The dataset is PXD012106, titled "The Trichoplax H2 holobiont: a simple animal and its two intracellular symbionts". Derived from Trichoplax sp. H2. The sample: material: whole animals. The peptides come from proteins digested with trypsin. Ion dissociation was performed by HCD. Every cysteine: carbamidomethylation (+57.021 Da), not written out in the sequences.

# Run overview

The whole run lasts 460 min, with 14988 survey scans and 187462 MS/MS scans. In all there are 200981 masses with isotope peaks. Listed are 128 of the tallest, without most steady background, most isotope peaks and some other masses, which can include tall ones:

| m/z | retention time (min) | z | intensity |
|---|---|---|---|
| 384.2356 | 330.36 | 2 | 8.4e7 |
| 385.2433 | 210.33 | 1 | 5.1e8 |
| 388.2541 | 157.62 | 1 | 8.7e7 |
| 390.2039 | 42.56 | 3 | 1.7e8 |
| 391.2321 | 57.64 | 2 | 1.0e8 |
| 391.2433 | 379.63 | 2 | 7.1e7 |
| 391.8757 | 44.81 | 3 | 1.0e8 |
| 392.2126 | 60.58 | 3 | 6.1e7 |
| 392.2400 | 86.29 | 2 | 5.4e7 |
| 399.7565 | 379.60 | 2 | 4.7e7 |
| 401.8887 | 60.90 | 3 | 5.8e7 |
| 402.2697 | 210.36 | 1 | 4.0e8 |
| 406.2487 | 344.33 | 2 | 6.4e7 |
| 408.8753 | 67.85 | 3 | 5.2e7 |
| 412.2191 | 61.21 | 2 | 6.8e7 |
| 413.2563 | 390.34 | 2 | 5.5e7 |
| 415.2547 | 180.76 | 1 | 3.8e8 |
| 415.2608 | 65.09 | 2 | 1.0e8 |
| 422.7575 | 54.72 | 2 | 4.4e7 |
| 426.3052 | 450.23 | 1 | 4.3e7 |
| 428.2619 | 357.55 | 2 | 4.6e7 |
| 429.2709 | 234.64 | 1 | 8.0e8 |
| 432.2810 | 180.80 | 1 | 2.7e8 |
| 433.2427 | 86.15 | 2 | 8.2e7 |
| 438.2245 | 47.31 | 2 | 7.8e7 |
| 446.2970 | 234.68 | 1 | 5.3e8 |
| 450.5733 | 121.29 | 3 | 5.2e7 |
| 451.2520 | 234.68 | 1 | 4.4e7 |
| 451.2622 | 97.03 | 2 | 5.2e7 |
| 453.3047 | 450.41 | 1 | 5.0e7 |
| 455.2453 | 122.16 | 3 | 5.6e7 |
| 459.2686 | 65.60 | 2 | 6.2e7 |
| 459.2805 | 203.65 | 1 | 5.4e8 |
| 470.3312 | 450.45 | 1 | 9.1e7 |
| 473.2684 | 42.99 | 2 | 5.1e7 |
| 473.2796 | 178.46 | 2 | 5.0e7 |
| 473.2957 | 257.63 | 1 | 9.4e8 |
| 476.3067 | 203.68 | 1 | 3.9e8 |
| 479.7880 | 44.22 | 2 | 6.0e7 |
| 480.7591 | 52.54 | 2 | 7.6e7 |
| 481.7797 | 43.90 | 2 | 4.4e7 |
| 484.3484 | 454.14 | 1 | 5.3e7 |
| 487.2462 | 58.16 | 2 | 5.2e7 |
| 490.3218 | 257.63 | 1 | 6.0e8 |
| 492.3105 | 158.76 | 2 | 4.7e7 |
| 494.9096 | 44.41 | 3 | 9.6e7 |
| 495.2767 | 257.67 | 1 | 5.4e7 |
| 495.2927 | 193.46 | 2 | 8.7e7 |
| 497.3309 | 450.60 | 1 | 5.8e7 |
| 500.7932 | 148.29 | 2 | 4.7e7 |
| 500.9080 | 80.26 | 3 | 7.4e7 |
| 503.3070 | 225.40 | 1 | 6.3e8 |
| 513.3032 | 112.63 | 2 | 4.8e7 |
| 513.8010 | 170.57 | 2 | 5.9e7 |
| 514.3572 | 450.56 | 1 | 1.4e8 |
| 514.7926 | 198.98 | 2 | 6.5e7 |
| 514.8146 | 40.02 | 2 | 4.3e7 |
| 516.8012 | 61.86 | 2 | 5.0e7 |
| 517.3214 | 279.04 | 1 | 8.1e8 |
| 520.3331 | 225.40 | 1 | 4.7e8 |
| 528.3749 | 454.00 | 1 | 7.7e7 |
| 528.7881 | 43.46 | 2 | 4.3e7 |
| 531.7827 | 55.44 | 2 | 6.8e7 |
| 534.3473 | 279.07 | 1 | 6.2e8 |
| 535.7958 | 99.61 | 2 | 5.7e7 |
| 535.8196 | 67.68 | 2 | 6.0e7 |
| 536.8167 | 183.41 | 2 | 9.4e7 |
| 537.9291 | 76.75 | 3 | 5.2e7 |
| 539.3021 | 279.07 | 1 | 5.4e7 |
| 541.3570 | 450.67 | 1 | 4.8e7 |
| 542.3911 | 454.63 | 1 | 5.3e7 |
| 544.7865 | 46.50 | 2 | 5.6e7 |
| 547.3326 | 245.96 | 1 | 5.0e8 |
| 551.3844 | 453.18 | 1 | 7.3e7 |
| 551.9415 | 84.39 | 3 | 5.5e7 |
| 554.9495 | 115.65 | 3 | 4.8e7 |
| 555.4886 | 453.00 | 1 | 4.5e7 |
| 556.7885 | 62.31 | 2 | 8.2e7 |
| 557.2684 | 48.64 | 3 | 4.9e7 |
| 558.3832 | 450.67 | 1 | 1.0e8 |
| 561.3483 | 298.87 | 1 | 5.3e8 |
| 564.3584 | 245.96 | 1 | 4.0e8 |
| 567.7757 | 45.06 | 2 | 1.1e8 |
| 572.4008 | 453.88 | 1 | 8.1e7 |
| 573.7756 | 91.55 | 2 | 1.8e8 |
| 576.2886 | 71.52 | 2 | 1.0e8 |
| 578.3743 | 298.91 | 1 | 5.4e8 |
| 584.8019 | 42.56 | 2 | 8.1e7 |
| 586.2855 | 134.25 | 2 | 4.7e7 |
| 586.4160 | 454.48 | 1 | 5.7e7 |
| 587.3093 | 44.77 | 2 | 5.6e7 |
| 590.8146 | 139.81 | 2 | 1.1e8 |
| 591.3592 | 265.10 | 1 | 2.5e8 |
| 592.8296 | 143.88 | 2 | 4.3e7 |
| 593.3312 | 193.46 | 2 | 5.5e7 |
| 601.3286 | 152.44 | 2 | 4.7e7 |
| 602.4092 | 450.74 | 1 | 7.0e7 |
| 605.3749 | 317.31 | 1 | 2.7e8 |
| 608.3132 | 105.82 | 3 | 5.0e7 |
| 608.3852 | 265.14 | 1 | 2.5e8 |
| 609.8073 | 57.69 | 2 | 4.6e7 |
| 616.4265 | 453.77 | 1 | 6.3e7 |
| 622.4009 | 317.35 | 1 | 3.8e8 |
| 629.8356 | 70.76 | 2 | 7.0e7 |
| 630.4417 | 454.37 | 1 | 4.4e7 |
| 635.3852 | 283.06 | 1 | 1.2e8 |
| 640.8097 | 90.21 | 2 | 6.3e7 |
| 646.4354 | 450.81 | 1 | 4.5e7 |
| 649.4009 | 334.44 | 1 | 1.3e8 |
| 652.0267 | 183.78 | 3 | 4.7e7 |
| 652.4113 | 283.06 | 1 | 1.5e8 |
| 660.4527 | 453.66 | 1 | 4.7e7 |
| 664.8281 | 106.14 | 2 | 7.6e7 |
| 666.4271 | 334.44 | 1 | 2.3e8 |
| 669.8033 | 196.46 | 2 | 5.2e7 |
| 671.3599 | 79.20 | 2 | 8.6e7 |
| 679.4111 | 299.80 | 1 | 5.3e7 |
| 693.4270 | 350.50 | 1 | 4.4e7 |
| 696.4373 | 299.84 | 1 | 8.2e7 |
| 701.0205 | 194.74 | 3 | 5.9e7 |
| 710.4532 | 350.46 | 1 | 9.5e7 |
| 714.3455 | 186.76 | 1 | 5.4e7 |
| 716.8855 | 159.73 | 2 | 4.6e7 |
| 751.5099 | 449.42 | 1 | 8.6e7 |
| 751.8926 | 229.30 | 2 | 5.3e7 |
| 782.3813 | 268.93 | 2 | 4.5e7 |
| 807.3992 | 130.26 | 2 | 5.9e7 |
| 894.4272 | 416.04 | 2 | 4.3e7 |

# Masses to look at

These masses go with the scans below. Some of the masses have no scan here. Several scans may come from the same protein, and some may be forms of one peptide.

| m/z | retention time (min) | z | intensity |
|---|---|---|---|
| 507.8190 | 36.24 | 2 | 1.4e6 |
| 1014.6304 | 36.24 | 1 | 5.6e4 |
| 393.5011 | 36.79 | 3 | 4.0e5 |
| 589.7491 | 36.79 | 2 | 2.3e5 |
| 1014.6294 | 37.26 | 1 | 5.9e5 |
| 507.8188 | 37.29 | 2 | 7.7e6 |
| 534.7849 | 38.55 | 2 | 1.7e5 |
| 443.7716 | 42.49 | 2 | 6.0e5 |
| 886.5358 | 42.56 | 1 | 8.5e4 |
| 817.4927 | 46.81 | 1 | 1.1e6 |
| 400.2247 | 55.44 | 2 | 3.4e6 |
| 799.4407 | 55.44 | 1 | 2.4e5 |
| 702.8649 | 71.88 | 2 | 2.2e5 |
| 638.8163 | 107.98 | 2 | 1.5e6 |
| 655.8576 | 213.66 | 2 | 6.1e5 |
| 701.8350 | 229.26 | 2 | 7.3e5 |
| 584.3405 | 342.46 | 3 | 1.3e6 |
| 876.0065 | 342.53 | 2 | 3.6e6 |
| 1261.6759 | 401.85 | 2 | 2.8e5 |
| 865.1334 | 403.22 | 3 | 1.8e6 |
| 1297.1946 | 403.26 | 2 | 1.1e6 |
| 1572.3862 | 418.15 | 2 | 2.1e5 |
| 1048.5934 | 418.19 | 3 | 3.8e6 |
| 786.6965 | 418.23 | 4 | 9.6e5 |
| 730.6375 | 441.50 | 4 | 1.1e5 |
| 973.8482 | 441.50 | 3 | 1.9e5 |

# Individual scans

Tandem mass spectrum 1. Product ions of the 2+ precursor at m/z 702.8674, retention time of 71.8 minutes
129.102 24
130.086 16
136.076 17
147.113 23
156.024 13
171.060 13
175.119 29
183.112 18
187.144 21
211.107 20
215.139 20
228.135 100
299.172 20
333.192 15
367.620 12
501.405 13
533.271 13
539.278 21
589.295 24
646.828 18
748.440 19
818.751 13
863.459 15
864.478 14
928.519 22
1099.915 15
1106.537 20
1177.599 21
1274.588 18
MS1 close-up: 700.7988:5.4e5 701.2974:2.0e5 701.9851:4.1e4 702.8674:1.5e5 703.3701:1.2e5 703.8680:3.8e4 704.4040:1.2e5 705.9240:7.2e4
Ion assignments: 129.102 y1-H2O, 130.086 y1-NH3, 147.113 y1, 211.107 b2-NH3, 228.135 b2, 299.172 b3, 589.295 y10++, 748.440 y6, 1177.599 y10
Rank 1: LNANEDQAVFRK
How sure: 75%
Next best: none in contention

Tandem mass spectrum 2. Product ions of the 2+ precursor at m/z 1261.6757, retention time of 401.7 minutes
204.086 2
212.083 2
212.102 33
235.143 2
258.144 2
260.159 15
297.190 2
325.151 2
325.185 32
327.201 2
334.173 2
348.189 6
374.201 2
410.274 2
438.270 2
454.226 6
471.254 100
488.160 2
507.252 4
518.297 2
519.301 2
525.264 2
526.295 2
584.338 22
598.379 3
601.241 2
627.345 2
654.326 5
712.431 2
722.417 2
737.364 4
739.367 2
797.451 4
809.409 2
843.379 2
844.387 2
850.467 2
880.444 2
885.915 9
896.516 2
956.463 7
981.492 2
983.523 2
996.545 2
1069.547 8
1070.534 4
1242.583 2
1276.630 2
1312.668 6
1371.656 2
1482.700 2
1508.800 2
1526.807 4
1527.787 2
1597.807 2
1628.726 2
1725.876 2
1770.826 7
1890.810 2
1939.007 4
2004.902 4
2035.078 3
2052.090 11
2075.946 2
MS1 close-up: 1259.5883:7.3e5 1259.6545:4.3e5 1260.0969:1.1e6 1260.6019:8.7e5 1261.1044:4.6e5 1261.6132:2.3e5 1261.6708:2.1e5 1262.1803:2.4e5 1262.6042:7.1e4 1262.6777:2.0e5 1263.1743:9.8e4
Ion assignments: 212.102 PN internal, 258.144 LSG internal, 260.159 y2, 325.185 LPN internal, 327.201 GGVL internal, 374.201 y3, 438.270 LPNI internal, 454.226 y4-NH3, 471.254 y4, 488.160 b4, 584.338 y5, 601.241 b5, 797.451 y8, 843.379 b7, 844.387 b7 iso1, 956.463 b8, 996.545 y10, 1069.547 b9, 1312.668 b12, 1508.800 b14-H2O, 1526.807 b14, 1725.876 b16, 1939.007 b19, 2035.078 b20-NH3, 2052.090 b20
Rank 1: NDEELNKLLSGVTIAQGGVLPNIQ
How sure: 99%
Next best: none in contention

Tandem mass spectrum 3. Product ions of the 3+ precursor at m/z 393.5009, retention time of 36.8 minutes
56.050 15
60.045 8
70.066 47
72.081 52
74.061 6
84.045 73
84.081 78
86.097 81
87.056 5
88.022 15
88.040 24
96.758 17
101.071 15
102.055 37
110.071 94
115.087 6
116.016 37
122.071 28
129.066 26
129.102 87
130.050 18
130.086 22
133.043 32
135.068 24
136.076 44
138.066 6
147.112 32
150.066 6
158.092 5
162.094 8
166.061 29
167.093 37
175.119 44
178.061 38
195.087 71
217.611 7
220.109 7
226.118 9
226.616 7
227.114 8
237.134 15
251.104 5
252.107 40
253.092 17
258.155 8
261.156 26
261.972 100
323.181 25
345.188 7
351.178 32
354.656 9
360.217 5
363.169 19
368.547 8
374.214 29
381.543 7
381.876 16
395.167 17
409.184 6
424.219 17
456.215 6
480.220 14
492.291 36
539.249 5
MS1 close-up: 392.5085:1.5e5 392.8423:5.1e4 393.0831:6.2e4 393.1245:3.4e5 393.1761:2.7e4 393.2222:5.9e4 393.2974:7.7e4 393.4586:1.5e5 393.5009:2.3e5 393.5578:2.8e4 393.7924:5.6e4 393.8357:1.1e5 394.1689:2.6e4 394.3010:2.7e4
Ion assignments: 72.081 Imm-V, 74.061 y1++, 84.045 Imm-E-H2O, 84.081 Imm-K-NH3, 87.056 Imm-N, 88.040 Imm-D, 102.055 Imm-E, 110.071 Imm-H, 129.102 y1-H2O, 130.086 y1-NH3, 133.043 Imm-C(cam), 136.076 Imm-Y, 147.112 y1, 167.093 a2, 195.087 b2, 252.107 b3, 261.156 y2, 323.181 a4, 351.178 b4, 424.219 y3, 480.220 b5, 539.249 y4
Rank 1: GHGVECDYNK
How sure: 99%
Next best: none in contention

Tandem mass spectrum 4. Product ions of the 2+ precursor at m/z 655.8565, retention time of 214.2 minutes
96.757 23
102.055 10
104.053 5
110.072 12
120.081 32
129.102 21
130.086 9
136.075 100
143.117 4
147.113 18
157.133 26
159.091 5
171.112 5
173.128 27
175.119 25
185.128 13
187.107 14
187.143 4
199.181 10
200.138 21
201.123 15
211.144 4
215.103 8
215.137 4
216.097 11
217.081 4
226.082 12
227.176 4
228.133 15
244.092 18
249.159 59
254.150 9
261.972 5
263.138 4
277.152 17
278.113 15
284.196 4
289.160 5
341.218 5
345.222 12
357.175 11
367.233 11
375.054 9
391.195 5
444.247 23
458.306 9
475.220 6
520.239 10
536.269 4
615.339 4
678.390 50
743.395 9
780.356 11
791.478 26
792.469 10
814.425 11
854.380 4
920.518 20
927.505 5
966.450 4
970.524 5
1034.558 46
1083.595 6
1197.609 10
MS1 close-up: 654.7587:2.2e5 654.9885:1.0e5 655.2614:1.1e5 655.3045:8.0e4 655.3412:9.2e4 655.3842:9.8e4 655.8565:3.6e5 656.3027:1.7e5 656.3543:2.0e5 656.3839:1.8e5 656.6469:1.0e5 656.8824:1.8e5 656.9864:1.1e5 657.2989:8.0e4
Ion assignments: 102.055 Imm-E, 136.075 Imm-Y, 143.117 LG-CO internal, 157.133 LA-CO internal, 171.112 LG internal, 175.119 y1, 185.128 LA internal, 216.097 NE-CO internal, 226.082 NE-H2O internal, 244.092 NE internal, 249.159 a2, 277.152 b2, 278.113 YN internal, 284.196 LAV internal, 345.222 y3, 357.175 NEL internal, 391.195 b3, 458.306 y4, 520.239 b4, 678.390 y6, 791.478 y7, 920.518 y8, 1034.558 y9, 1197.609 y10
Rank 1: IYNELGYLAVR
How sure: 99%
Next best: none in contention

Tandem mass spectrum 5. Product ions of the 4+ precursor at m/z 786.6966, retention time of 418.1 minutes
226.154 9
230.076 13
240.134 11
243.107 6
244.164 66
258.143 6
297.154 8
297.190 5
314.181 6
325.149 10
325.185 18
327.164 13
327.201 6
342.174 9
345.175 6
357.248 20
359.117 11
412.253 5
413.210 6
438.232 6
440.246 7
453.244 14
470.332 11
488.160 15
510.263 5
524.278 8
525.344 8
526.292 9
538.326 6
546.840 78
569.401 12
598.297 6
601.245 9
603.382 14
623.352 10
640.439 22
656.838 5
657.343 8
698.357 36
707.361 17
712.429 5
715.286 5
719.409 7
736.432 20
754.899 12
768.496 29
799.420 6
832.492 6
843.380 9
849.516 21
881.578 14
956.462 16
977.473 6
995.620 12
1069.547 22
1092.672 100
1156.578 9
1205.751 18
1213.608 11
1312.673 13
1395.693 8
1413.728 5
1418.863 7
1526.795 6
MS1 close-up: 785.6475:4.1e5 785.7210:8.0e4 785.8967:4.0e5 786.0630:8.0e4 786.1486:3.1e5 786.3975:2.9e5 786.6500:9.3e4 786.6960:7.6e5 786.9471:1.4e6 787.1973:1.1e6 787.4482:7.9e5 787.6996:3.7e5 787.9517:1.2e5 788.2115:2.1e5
Relative to scan 2, the neutral mass is about 621.42 Da heavier. Shared peaks include that scan's b4, b5, b7, b8, b9, b12 and b14. Shifted by that mass: scan 2's y2 to 881.578 (y8 here), y3 to 995.620 (y9 here), y4 to 1092.672 (y10 here), y5 to 1205.751 (y11 here), y8 to 1418.863 (y14 here).
Ion assignments: 226.154 y2-H2O, 230.076 b2, 240.134 LSG-H2O internal, 243.107 QGG internal, 244.164 y2, 258.143 LSG internal, 325.185 LPN internal, 327.201 GGVL internal, 342.174 QGGV internal, 345.175 SGVT internal, 357.248 y3, 359.117 b3, 412.253 IQAV internal, 453.244 PNIQ internal, 470.332 y4, 488.160 b4, 524.278 PNIQA internal, 538.326 y10-NH3++, 546.840 y10++, 569.401 y5, 598.297 b11-H2O++, 601.245 b5, 603.382 y11++, 623.352 PNIQAV internal, 640.439 y6, 656.838 b12++, 657.343 b12++ iso1, 698.357 b13-H2O++, 707.361 b13++, 715.286 b6, 754.899 b14-H2O++, 768.496 y7, 799.420 b15++, 843.380 b7, 881.578 y8, 956.462 b8, 995.620 y9, 1069.547 b9, 1092.672 y10, 1156.578 b10, 1205.751 y11, 1213.608 b11, 1312.673 b12, 1395.693 b13-H2O, 1413.728 b13, 1418.863 y14, 1526.795 b14
Rank 1: NDEELNKLLSGVTIAQGGVLPNIQAVLLPK
How sure: 99%
Next best: none in contention

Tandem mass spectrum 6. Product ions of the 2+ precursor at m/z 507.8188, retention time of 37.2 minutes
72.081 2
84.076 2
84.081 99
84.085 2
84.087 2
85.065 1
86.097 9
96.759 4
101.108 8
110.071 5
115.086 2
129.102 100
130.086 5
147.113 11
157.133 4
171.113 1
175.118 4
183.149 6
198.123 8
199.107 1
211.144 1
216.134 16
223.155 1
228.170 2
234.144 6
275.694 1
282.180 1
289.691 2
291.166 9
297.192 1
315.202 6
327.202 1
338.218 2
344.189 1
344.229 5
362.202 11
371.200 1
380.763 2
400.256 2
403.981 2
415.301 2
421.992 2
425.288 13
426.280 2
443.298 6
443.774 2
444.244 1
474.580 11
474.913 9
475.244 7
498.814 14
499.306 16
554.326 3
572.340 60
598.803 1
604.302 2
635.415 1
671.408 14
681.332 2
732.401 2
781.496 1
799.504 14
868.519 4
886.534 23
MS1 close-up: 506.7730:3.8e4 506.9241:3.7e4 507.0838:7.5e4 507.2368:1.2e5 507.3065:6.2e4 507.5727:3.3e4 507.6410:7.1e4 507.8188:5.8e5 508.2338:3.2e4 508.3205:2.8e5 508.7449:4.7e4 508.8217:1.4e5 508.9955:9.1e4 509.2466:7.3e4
Ion assignments: 72.081 Imm-V, 84.081 Imm-K-NH3, 86.097 Imm-L/I, 101.108 a1, 129.102 y1-H2O, 130.086 y1-NH3, 147.113 y1, 183.149 PI-CO internal, 198.123 b2-H2O, 199.107 b2-NH3, 211.144 PI internal, 216.134 b2, 228.170 KV internal, 234.144 y2, 282.180 PIA internal, 291.166 y3, 297.192 SKV-H2O internal, 315.202 SKV internal, 327.202 b3-NH3, 344.189 y4-H2O, 344.229 b3, 362.202 y4, 400.256 y8++, 415.301 a4, 425.288 b4-H2O, 443.298 b4, 443.774 y9++, 498.814 precursor-H2O++, 499.306 precursor-NH3++, 554.326 y6-H2O, 572.340 y6, 671.408 y7, 781.496 b8, 799.504 y8, 868.519 b9, 886.534 y9
Rank 1: KSKVPIAGSK
How sure: 99%
Next best: none in contention

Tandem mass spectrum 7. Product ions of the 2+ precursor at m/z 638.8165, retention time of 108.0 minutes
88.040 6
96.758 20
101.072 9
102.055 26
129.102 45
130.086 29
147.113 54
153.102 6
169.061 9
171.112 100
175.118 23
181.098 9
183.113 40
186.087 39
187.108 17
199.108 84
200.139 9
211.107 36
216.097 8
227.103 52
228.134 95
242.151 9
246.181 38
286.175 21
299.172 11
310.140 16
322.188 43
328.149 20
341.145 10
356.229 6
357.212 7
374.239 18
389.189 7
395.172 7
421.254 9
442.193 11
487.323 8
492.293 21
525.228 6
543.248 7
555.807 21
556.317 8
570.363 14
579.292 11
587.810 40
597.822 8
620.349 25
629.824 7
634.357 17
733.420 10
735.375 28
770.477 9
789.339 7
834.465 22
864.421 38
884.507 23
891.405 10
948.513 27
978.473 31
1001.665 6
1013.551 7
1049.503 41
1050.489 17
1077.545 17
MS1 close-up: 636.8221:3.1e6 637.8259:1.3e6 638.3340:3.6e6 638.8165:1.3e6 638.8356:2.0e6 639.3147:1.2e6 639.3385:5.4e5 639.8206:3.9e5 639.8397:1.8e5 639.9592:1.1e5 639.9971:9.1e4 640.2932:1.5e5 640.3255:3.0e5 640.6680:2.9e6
Ion assignments: 88.040 Imm-D, 101.072 Imm-Q, 102.055 Imm-E, 175.118 y1, 200.139 a2, 211.107 b2-NH3, 228.134 b2, 299.172 b3, 322.188 y2, 421.254 y3, 492.293 y4, 525.228 b5-NH3, 620.349 y5, 735.375 y6, 864.421 y7, 978.473 y8, 1049.503 y9
Rank 1: LNANEDQAVFR
How sure: 99%
Next best: none in contention
Probable second peptide in the scan: TPENTVM(ox)LQVK, 2+, precursor 638.33. Ions: 147.113 y1, 199.108 b2, 246.181 y2, 328.149 b3, 374.239 y3, 442.193 b4, 487.323 y4, 634.357 y5, 789.339 b7, 948.513 y8

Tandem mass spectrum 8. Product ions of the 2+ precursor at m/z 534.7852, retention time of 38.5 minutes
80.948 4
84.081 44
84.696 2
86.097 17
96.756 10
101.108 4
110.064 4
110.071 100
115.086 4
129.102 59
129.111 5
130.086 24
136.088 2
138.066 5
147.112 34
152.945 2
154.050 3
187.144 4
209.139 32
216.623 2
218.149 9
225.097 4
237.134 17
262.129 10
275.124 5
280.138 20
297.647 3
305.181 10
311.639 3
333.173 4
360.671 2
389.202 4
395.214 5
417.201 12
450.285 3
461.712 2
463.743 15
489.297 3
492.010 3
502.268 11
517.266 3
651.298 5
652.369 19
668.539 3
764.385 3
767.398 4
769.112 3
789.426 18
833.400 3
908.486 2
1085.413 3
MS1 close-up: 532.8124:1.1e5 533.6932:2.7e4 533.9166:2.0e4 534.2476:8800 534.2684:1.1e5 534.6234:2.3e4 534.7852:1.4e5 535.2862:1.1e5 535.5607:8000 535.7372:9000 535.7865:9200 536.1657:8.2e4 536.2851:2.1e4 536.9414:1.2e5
Ion assignments: 84.081 Imm-K-NH3, 86.097 Imm-L/I, 101.108 Imm-K, 110.071 Imm-H, 115.086 a2, 129.102 y1-H2O, 130.086 y1-NH3, 147.112 y1, 218.149 y2, 262.129 b3-H2O, 275.124 HH internal, 280.138 b3, 305.181 y3, 389.202 a4, 395.214 y7++, 417.201 b4, 463.743 y8++, 489.297 y5, 651.298 b6, 652.369 y6, 764.385 b7, 789.426 y7, 833.400 b8-H2O, 908.486 y8-H2O
Rank 1: AAHHYALSAK
How sure: 99%
Next best: none in contention

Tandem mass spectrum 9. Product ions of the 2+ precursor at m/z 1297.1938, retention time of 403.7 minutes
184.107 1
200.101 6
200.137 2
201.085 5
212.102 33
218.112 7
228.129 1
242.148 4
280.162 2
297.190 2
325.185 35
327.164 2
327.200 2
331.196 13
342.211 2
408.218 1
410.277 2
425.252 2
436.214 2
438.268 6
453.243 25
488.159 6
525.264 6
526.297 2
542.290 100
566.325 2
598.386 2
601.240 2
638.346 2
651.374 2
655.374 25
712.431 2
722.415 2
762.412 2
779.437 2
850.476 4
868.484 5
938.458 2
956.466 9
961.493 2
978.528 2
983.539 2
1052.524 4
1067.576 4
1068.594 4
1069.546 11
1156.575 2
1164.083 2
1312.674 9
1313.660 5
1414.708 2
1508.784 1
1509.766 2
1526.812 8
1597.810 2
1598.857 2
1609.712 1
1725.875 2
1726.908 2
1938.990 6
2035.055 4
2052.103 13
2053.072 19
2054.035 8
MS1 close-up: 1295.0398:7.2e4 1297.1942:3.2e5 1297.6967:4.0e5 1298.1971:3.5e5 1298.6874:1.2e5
Against scan 2, the neutral mass is about 71.04 Da heavier. The peaks in common include scan 2's b5, b8, b9, b12, b14, b16, b19 and b20. Moved by the same mass: that scan's y2 to 331.196 (y3 here), y4 to 542.290 (y5 here), y5 to 655.374 (y6 here), y8 to 868.484 (y9 here), y10 to 1067.576 (y11 here).
Ion assignments: 184.107 PN-CO internal, 200.101 y2-H2O, 201.085 y2-NH3, 212.102 PN internal, 218.112 y2, 242.148 IQ internal, 325.185 LPN internal, 327.200 GGVL internal, 331.196 y3, 438.268 LPNI internal, 453.243 PNIQ internal, 488.159 b4, 525.264 y5-NH3, 542.290 y5, 601.240 b5, 638.346 y6-NH3, 655.374 y6, 868.484 y9, 938.458 b8-H2O, 956.466 b8, 961.493 b19-NH3++, 1052.524 b9-NH3, 1067.576 y11, 1069.546 b9, 1156.575 b10, 1312.674 b12, 1508.784 b14-H2O, 1509.766 b14-NH3, 1526.812 b14, 1725.875 b16, 1938.990 b19, 2035.055 b20-NH3, 2052.103 b20
Rank 1: NDEELNKLLSGVTIAQGGVLPNIQA
How sure: 99%
Next best: none in contention

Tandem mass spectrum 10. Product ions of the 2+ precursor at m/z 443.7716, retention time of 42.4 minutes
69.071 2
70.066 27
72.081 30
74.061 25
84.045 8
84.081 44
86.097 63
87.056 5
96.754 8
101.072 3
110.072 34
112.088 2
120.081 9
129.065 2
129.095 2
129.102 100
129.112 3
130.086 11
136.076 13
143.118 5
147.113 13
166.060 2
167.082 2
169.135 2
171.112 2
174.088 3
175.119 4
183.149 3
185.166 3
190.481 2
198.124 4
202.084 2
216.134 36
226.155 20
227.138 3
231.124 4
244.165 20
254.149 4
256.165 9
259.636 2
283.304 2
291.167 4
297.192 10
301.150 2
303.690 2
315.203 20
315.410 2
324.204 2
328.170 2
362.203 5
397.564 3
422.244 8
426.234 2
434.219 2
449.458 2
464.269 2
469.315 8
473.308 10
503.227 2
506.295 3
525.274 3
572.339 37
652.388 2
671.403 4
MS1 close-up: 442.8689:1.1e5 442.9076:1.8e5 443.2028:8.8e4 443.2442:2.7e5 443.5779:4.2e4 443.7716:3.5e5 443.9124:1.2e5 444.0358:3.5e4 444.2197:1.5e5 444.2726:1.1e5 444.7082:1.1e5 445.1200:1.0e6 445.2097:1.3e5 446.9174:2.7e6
Compared with scan 6, this peptide measures about 128.09 Da lighter. Recurring here: scan 6's y1, y3, y4, y6 and y7. Moved by the same mass: that scan's b3 to 216.134 (b2 here), b4 to 315.203 (b3 here).
Ion assignments: 70.066 Imm-P, 72.081 Imm-V, 84.081 Imm-K-NH3, 86.097 Imm-L/I, 129.102 y1-H2O, 130.086 y1-NH3, 147.113 y1, 198.124 b2-H2O, 216.134 b2, 291.167 y3, 297.192 b3-H2O, 315.203 b3, 362.203 y4, 426.234 PIAGS internal, 572.339 y6, 671.403 y7
Rank 1: SKVPIAGSK
How sure: 99%
Next best: none in contention

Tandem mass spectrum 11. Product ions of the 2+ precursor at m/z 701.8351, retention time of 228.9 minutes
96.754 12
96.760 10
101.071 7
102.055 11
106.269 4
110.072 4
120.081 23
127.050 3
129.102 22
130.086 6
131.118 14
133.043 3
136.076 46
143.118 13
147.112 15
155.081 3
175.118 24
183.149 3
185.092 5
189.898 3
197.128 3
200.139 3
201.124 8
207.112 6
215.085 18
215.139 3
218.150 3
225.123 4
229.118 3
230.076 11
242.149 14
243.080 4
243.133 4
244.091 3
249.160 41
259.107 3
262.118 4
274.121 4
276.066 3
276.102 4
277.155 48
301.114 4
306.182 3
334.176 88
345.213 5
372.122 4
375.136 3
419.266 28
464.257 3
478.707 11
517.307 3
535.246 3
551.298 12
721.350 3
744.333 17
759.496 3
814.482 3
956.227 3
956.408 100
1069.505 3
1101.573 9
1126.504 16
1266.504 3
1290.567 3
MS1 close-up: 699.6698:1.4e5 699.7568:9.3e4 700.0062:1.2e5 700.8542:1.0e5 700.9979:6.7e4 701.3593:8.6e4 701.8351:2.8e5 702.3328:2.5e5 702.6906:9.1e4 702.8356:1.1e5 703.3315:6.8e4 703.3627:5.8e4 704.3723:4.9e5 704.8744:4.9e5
Ion assignments: 120.081 Imm-F, 136.076 Imm-Y, 175.118 y1, 249.160 a2, 277.155 b2, 306.182 a3, 334.176 b3, 478.707 y8++, 535.246 y9++, 744.333 y6, 956.408 y8, 1069.505 y9, 1126.504 y10
Rank 1: IYGIPDSGFYDR
How sure: 90%
Next best: none in contention

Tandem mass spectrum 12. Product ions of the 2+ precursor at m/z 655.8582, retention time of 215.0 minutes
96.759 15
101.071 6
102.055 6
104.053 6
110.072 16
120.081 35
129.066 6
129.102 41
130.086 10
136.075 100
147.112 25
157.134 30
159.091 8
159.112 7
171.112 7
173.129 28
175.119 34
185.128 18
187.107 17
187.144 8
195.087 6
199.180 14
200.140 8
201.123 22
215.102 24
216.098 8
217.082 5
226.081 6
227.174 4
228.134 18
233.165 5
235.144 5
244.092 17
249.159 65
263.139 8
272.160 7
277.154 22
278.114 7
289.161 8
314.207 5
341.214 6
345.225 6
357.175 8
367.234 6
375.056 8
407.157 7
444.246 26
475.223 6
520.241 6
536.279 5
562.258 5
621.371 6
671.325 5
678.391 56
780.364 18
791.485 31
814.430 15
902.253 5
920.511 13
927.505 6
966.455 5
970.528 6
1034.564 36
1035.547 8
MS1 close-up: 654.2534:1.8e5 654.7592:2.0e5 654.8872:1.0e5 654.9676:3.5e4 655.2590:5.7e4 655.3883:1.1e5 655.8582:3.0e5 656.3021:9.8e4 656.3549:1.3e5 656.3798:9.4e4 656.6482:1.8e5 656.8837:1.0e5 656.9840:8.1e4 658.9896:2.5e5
Same precursor as scan 4. Recurring here: scan 4's b2, b4, y1, y3, y6, y7, y8 and y9.
Ion assignments: 102.055 Imm-E, 136.075 Imm-Y, 175.119 y1, 249.159 a2, 277.154 b2, 345.225 y3, 357.175 NEL internal, 407.157 YNE internal, 520.241 b4, 621.371 y5, 678.391 y6, 791.485 y7, 920.511 y8, 1034.564 y9
Rank 1: IYNELGYLAVR
How sure: 99%
Next best: none in contention

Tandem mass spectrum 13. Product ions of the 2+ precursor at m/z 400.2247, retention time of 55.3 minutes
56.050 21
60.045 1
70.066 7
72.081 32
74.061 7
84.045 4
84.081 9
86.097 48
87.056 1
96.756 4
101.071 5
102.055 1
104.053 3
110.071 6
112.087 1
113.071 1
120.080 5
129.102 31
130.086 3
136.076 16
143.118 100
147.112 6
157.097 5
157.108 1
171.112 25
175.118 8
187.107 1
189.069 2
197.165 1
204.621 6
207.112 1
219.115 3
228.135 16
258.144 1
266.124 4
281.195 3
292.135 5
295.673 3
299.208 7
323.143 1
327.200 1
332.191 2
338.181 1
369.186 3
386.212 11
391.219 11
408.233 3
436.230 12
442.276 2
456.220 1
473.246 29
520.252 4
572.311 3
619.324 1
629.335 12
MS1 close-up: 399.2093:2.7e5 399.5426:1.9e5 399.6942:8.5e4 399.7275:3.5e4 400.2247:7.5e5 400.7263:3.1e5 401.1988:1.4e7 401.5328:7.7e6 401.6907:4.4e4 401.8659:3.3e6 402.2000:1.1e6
Ion assignments: 60.045 Imm-S, 70.066 Imm-P, 72.081 Imm-V, 86.097 Imm-L/I, 87.056 Imm-N, 112.087 Imm-R-NH3, 129.102 GV-CO internal, 143.118 a2, 157.097 GV internal, 157.108 y1-H2O, 171.112 b2, 175.118 y1, 187.107 VS internal, 228.135 b3, 299.208 a4, 327.200 b4, 369.186 y3-NH3, 386.212 y3, 391.219 precursor-H2O++, 456.220 y4-NH3, 473.246 y4, 572.311 y5, 629.335 y6
Rank 1: GLGVSPNR
How sure: 99%
Next best: none in contention

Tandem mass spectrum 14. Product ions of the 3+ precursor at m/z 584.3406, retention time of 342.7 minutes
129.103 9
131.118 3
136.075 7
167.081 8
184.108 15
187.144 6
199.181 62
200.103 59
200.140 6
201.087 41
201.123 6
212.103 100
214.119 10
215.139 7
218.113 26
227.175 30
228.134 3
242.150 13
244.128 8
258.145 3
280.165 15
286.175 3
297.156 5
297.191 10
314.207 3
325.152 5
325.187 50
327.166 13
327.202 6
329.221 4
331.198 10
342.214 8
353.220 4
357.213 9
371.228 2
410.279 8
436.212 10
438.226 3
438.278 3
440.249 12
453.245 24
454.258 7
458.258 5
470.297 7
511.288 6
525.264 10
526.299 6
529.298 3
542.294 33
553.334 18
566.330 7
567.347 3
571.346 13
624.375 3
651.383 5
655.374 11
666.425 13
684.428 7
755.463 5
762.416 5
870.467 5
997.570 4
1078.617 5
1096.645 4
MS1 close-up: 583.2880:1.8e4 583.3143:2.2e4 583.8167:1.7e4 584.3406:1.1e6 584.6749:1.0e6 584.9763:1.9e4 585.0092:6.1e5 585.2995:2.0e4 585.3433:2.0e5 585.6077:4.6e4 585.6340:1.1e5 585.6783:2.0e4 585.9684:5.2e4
Relative to scan 9, the neutral mass is about 842.37 Da lighter. The peaks in common include scan 9's y2, y3, y5 and y6. Moved by the same mass: scan 9's b9 to 227.175 (b2 here), b10 to 314.207 (b3 here), b12 to 470.297 (b5 here), b14 to 684.428 (b7 here).
Ion assignments: 199.181 a2, 200.103 y2-H2O, 201.087 y2-NH3, 214.119 GGV internal, 218.113 y2, 227.175 b2, 244.128 SGV internal, 258.145 LSG internal, 286.175 TIA internal, 314.207 b3, 325.187 LPN internal, 327.202 GGVL internal, 331.198 y3, 353.220 b4-H2O, 357.213 LSGV internal, 371.228 b4, 453.245 PNIQ internal, 470.297 b5, 525.264 y5-NH3, 542.294 y5, 553.334 b6-H2O, 571.346 b6, 655.374 y6, 684.428 b7, 755.463 b8, 997.570 b11, 1078.617 b12-H2O, 1096.645 b12
Rank 1: LLSGVTIAQGGVLPNIQA
How sure: 99%
Next best: none in contention

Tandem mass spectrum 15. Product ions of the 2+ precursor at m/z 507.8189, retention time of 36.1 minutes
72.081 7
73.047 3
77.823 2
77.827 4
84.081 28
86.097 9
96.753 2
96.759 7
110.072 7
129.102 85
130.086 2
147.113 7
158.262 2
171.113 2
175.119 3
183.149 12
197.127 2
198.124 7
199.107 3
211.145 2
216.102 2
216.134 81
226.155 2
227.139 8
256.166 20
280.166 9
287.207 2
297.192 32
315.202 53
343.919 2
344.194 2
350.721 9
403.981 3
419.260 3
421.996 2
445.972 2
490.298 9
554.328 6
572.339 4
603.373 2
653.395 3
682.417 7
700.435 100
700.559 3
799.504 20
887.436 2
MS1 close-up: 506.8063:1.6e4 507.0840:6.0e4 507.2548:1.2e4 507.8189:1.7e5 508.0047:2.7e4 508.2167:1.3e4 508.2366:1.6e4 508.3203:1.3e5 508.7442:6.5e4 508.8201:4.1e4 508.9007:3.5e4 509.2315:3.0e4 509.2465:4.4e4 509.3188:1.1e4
Compared with scan 10, the neutral mass is about 128.09 Da heavier. Shared peaks include that scan's b2, b3 and y1. Moved by the same mass: scan 10's y3 to 419.260 (y4 here), y4 to 490.298 (y5 here), y6 to 700.435 (y7 here), y7 to 799.504 (y8 here).
Ion assignments: 72.081 Imm-V, 84.081 Imm-K-NH3, 86.097 Imm-L/I, 129.102 y1-H2O, 130.086 y1-NH3, 147.113 y1, 183.149 PI-CO internal, 197.127 VP internal, 198.124 b2-H2O, 199.107 b2-NH3, 211.145 PI internal, 216.134 b2, 287.207 a3, 297.192 b3-H2O, 315.202 b3, 344.194 AGSK internal, 350.721 y7++, 419.260 y4, 490.298 y5, 554.328 PIAGSK internal, 653.395 b7, 700.435 y7, 799.504 y8
Rank 1: SKVPIAGSKK
How sure: 99%
Next best: none in contention

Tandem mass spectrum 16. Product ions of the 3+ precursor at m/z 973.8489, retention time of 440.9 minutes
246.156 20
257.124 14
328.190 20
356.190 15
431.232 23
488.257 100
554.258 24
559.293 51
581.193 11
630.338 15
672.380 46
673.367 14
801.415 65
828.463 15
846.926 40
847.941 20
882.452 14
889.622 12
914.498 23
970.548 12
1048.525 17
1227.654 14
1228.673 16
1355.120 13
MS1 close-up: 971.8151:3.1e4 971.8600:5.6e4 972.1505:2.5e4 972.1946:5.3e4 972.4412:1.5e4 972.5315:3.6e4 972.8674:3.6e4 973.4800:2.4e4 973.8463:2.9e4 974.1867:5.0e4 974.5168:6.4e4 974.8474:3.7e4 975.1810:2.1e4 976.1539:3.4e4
Ion assignments: 246.156 y2, 257.124 NAA internal, 356.190 b5, 431.232 y4, 488.257 y5, 559.293 y6, 672.380 y7, 801.415 y8, 828.463 b9, 914.498 y9, 970.548 b11, 1227.654 y12
Rank 1: VGAGAPVYLAAVM(ox)EYLAAEILELAGNAAR
How sure: 90%
Next best: none in contention

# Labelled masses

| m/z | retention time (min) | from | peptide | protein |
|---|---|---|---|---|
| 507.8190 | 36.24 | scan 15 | SKVPIAGSKK | Histone H2A (B3S7K4) |
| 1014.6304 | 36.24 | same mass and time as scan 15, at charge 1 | SKVPIAGSKK | Histone H2A (B3S7K4) |
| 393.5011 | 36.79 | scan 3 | GHGVECDYNK | Uncharacterized protein (B3RU66) |
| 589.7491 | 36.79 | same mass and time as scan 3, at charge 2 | GHGVECDYNK | Uncharacterized protein (B3RU66) |
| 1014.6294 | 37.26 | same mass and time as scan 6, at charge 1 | KSKVPIAGSK | Histone H2A (B3S7K4) |
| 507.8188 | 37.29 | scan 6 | KSKVPIAGSK | Histone H2A (B3S7K4) |
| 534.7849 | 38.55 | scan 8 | AAHHYALSAK | Uncharacterized protein (B3RU66) |
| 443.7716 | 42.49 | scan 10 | SKVPIAGSK | Histone H2A (B3S7K4) |
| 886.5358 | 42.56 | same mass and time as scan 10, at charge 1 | SKVPIAGSK | Histone H2A (B3S7K4) |
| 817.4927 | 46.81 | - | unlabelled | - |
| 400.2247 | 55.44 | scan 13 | GLGVSPNR | Uncharacterized protein (B3RU66) |
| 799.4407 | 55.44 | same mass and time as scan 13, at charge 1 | GLGVSPNR | Uncharacterized protein (B3RU66) |
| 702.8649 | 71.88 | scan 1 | LNANEDQAVFRK (uncertain) | Uncharacterized protein (B3RU66), if the peptide is right |
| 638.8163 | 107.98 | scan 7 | LNANEDQAVFR | Uncharacterized protein (B3RU66) |
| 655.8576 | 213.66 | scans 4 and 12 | IYNELGYLAVR | Uncharacterized protein (B3RU66) |
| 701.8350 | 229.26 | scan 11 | IYGIPDSGFYDR | Uncharacterized protein (B3RU66) |
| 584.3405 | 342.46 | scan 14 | LLSGVTIAQGGVLPNIQA | Histone H2A (B3S7K4) |
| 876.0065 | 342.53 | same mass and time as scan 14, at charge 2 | LLSGVTIAQGGVLPNIQA | Histone H2A (B3S7K4) |
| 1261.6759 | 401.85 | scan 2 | NDEELNKLLSGVTIAQGGVLPNIQ | Histone H2A (B3S7K4) |
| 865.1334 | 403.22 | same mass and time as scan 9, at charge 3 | NDEELNKLLSGVTIAQGGVLPNIQA | Histone H2A (B3S7K4) |
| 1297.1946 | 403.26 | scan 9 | NDEELNKLLSGVTIAQGGVLPNIQA | Histone H2A (B3S7K4) |
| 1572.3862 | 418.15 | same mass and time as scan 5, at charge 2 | NDEELNKLLSGVTIAQGGVLPNIQAVLLPK | Histone H2A (B3S7K4) |
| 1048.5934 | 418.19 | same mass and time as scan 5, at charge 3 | NDEELNKLLSGVTIAQGGVLPNIQAVLLPK | Histone H2A (B3S7K4) |
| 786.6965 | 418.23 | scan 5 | NDEELNKLLSGVTIAQGGVLPNIQAVLLPK | Histone H2A (B3S7K4) |
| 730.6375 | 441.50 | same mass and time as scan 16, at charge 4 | VGAGAPVYLAAVM(ox)EYLAAEILELAGNAAR | Histone H2A (B3S7K4) |
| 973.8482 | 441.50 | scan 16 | VGAGAPVYLAAVM(ox)EYLAAEILELAGNAAR | Histone H2A (B3S7K4) |

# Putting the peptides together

- Scans 2, 5, 6, 9, 10, 14, 15 and 16: 8 peptides of Histone H2A (TRIADDRAFT_64252, B3S7K4, Trichoplax adhaerens). These scans cover residues 43-71 and 89-129 of its 137 residues.
- Scans 3, 4, 7, 8, 11, 12 and 13: 6 peptides of Uncharacterized protein (TRIADDRAFT_55173, B3RU66, Trichoplax adhaerens). These scans cover residues 185-206, 353-372, 425-436 and 475-482 of its 557 residues. Scan 1 may belong here too.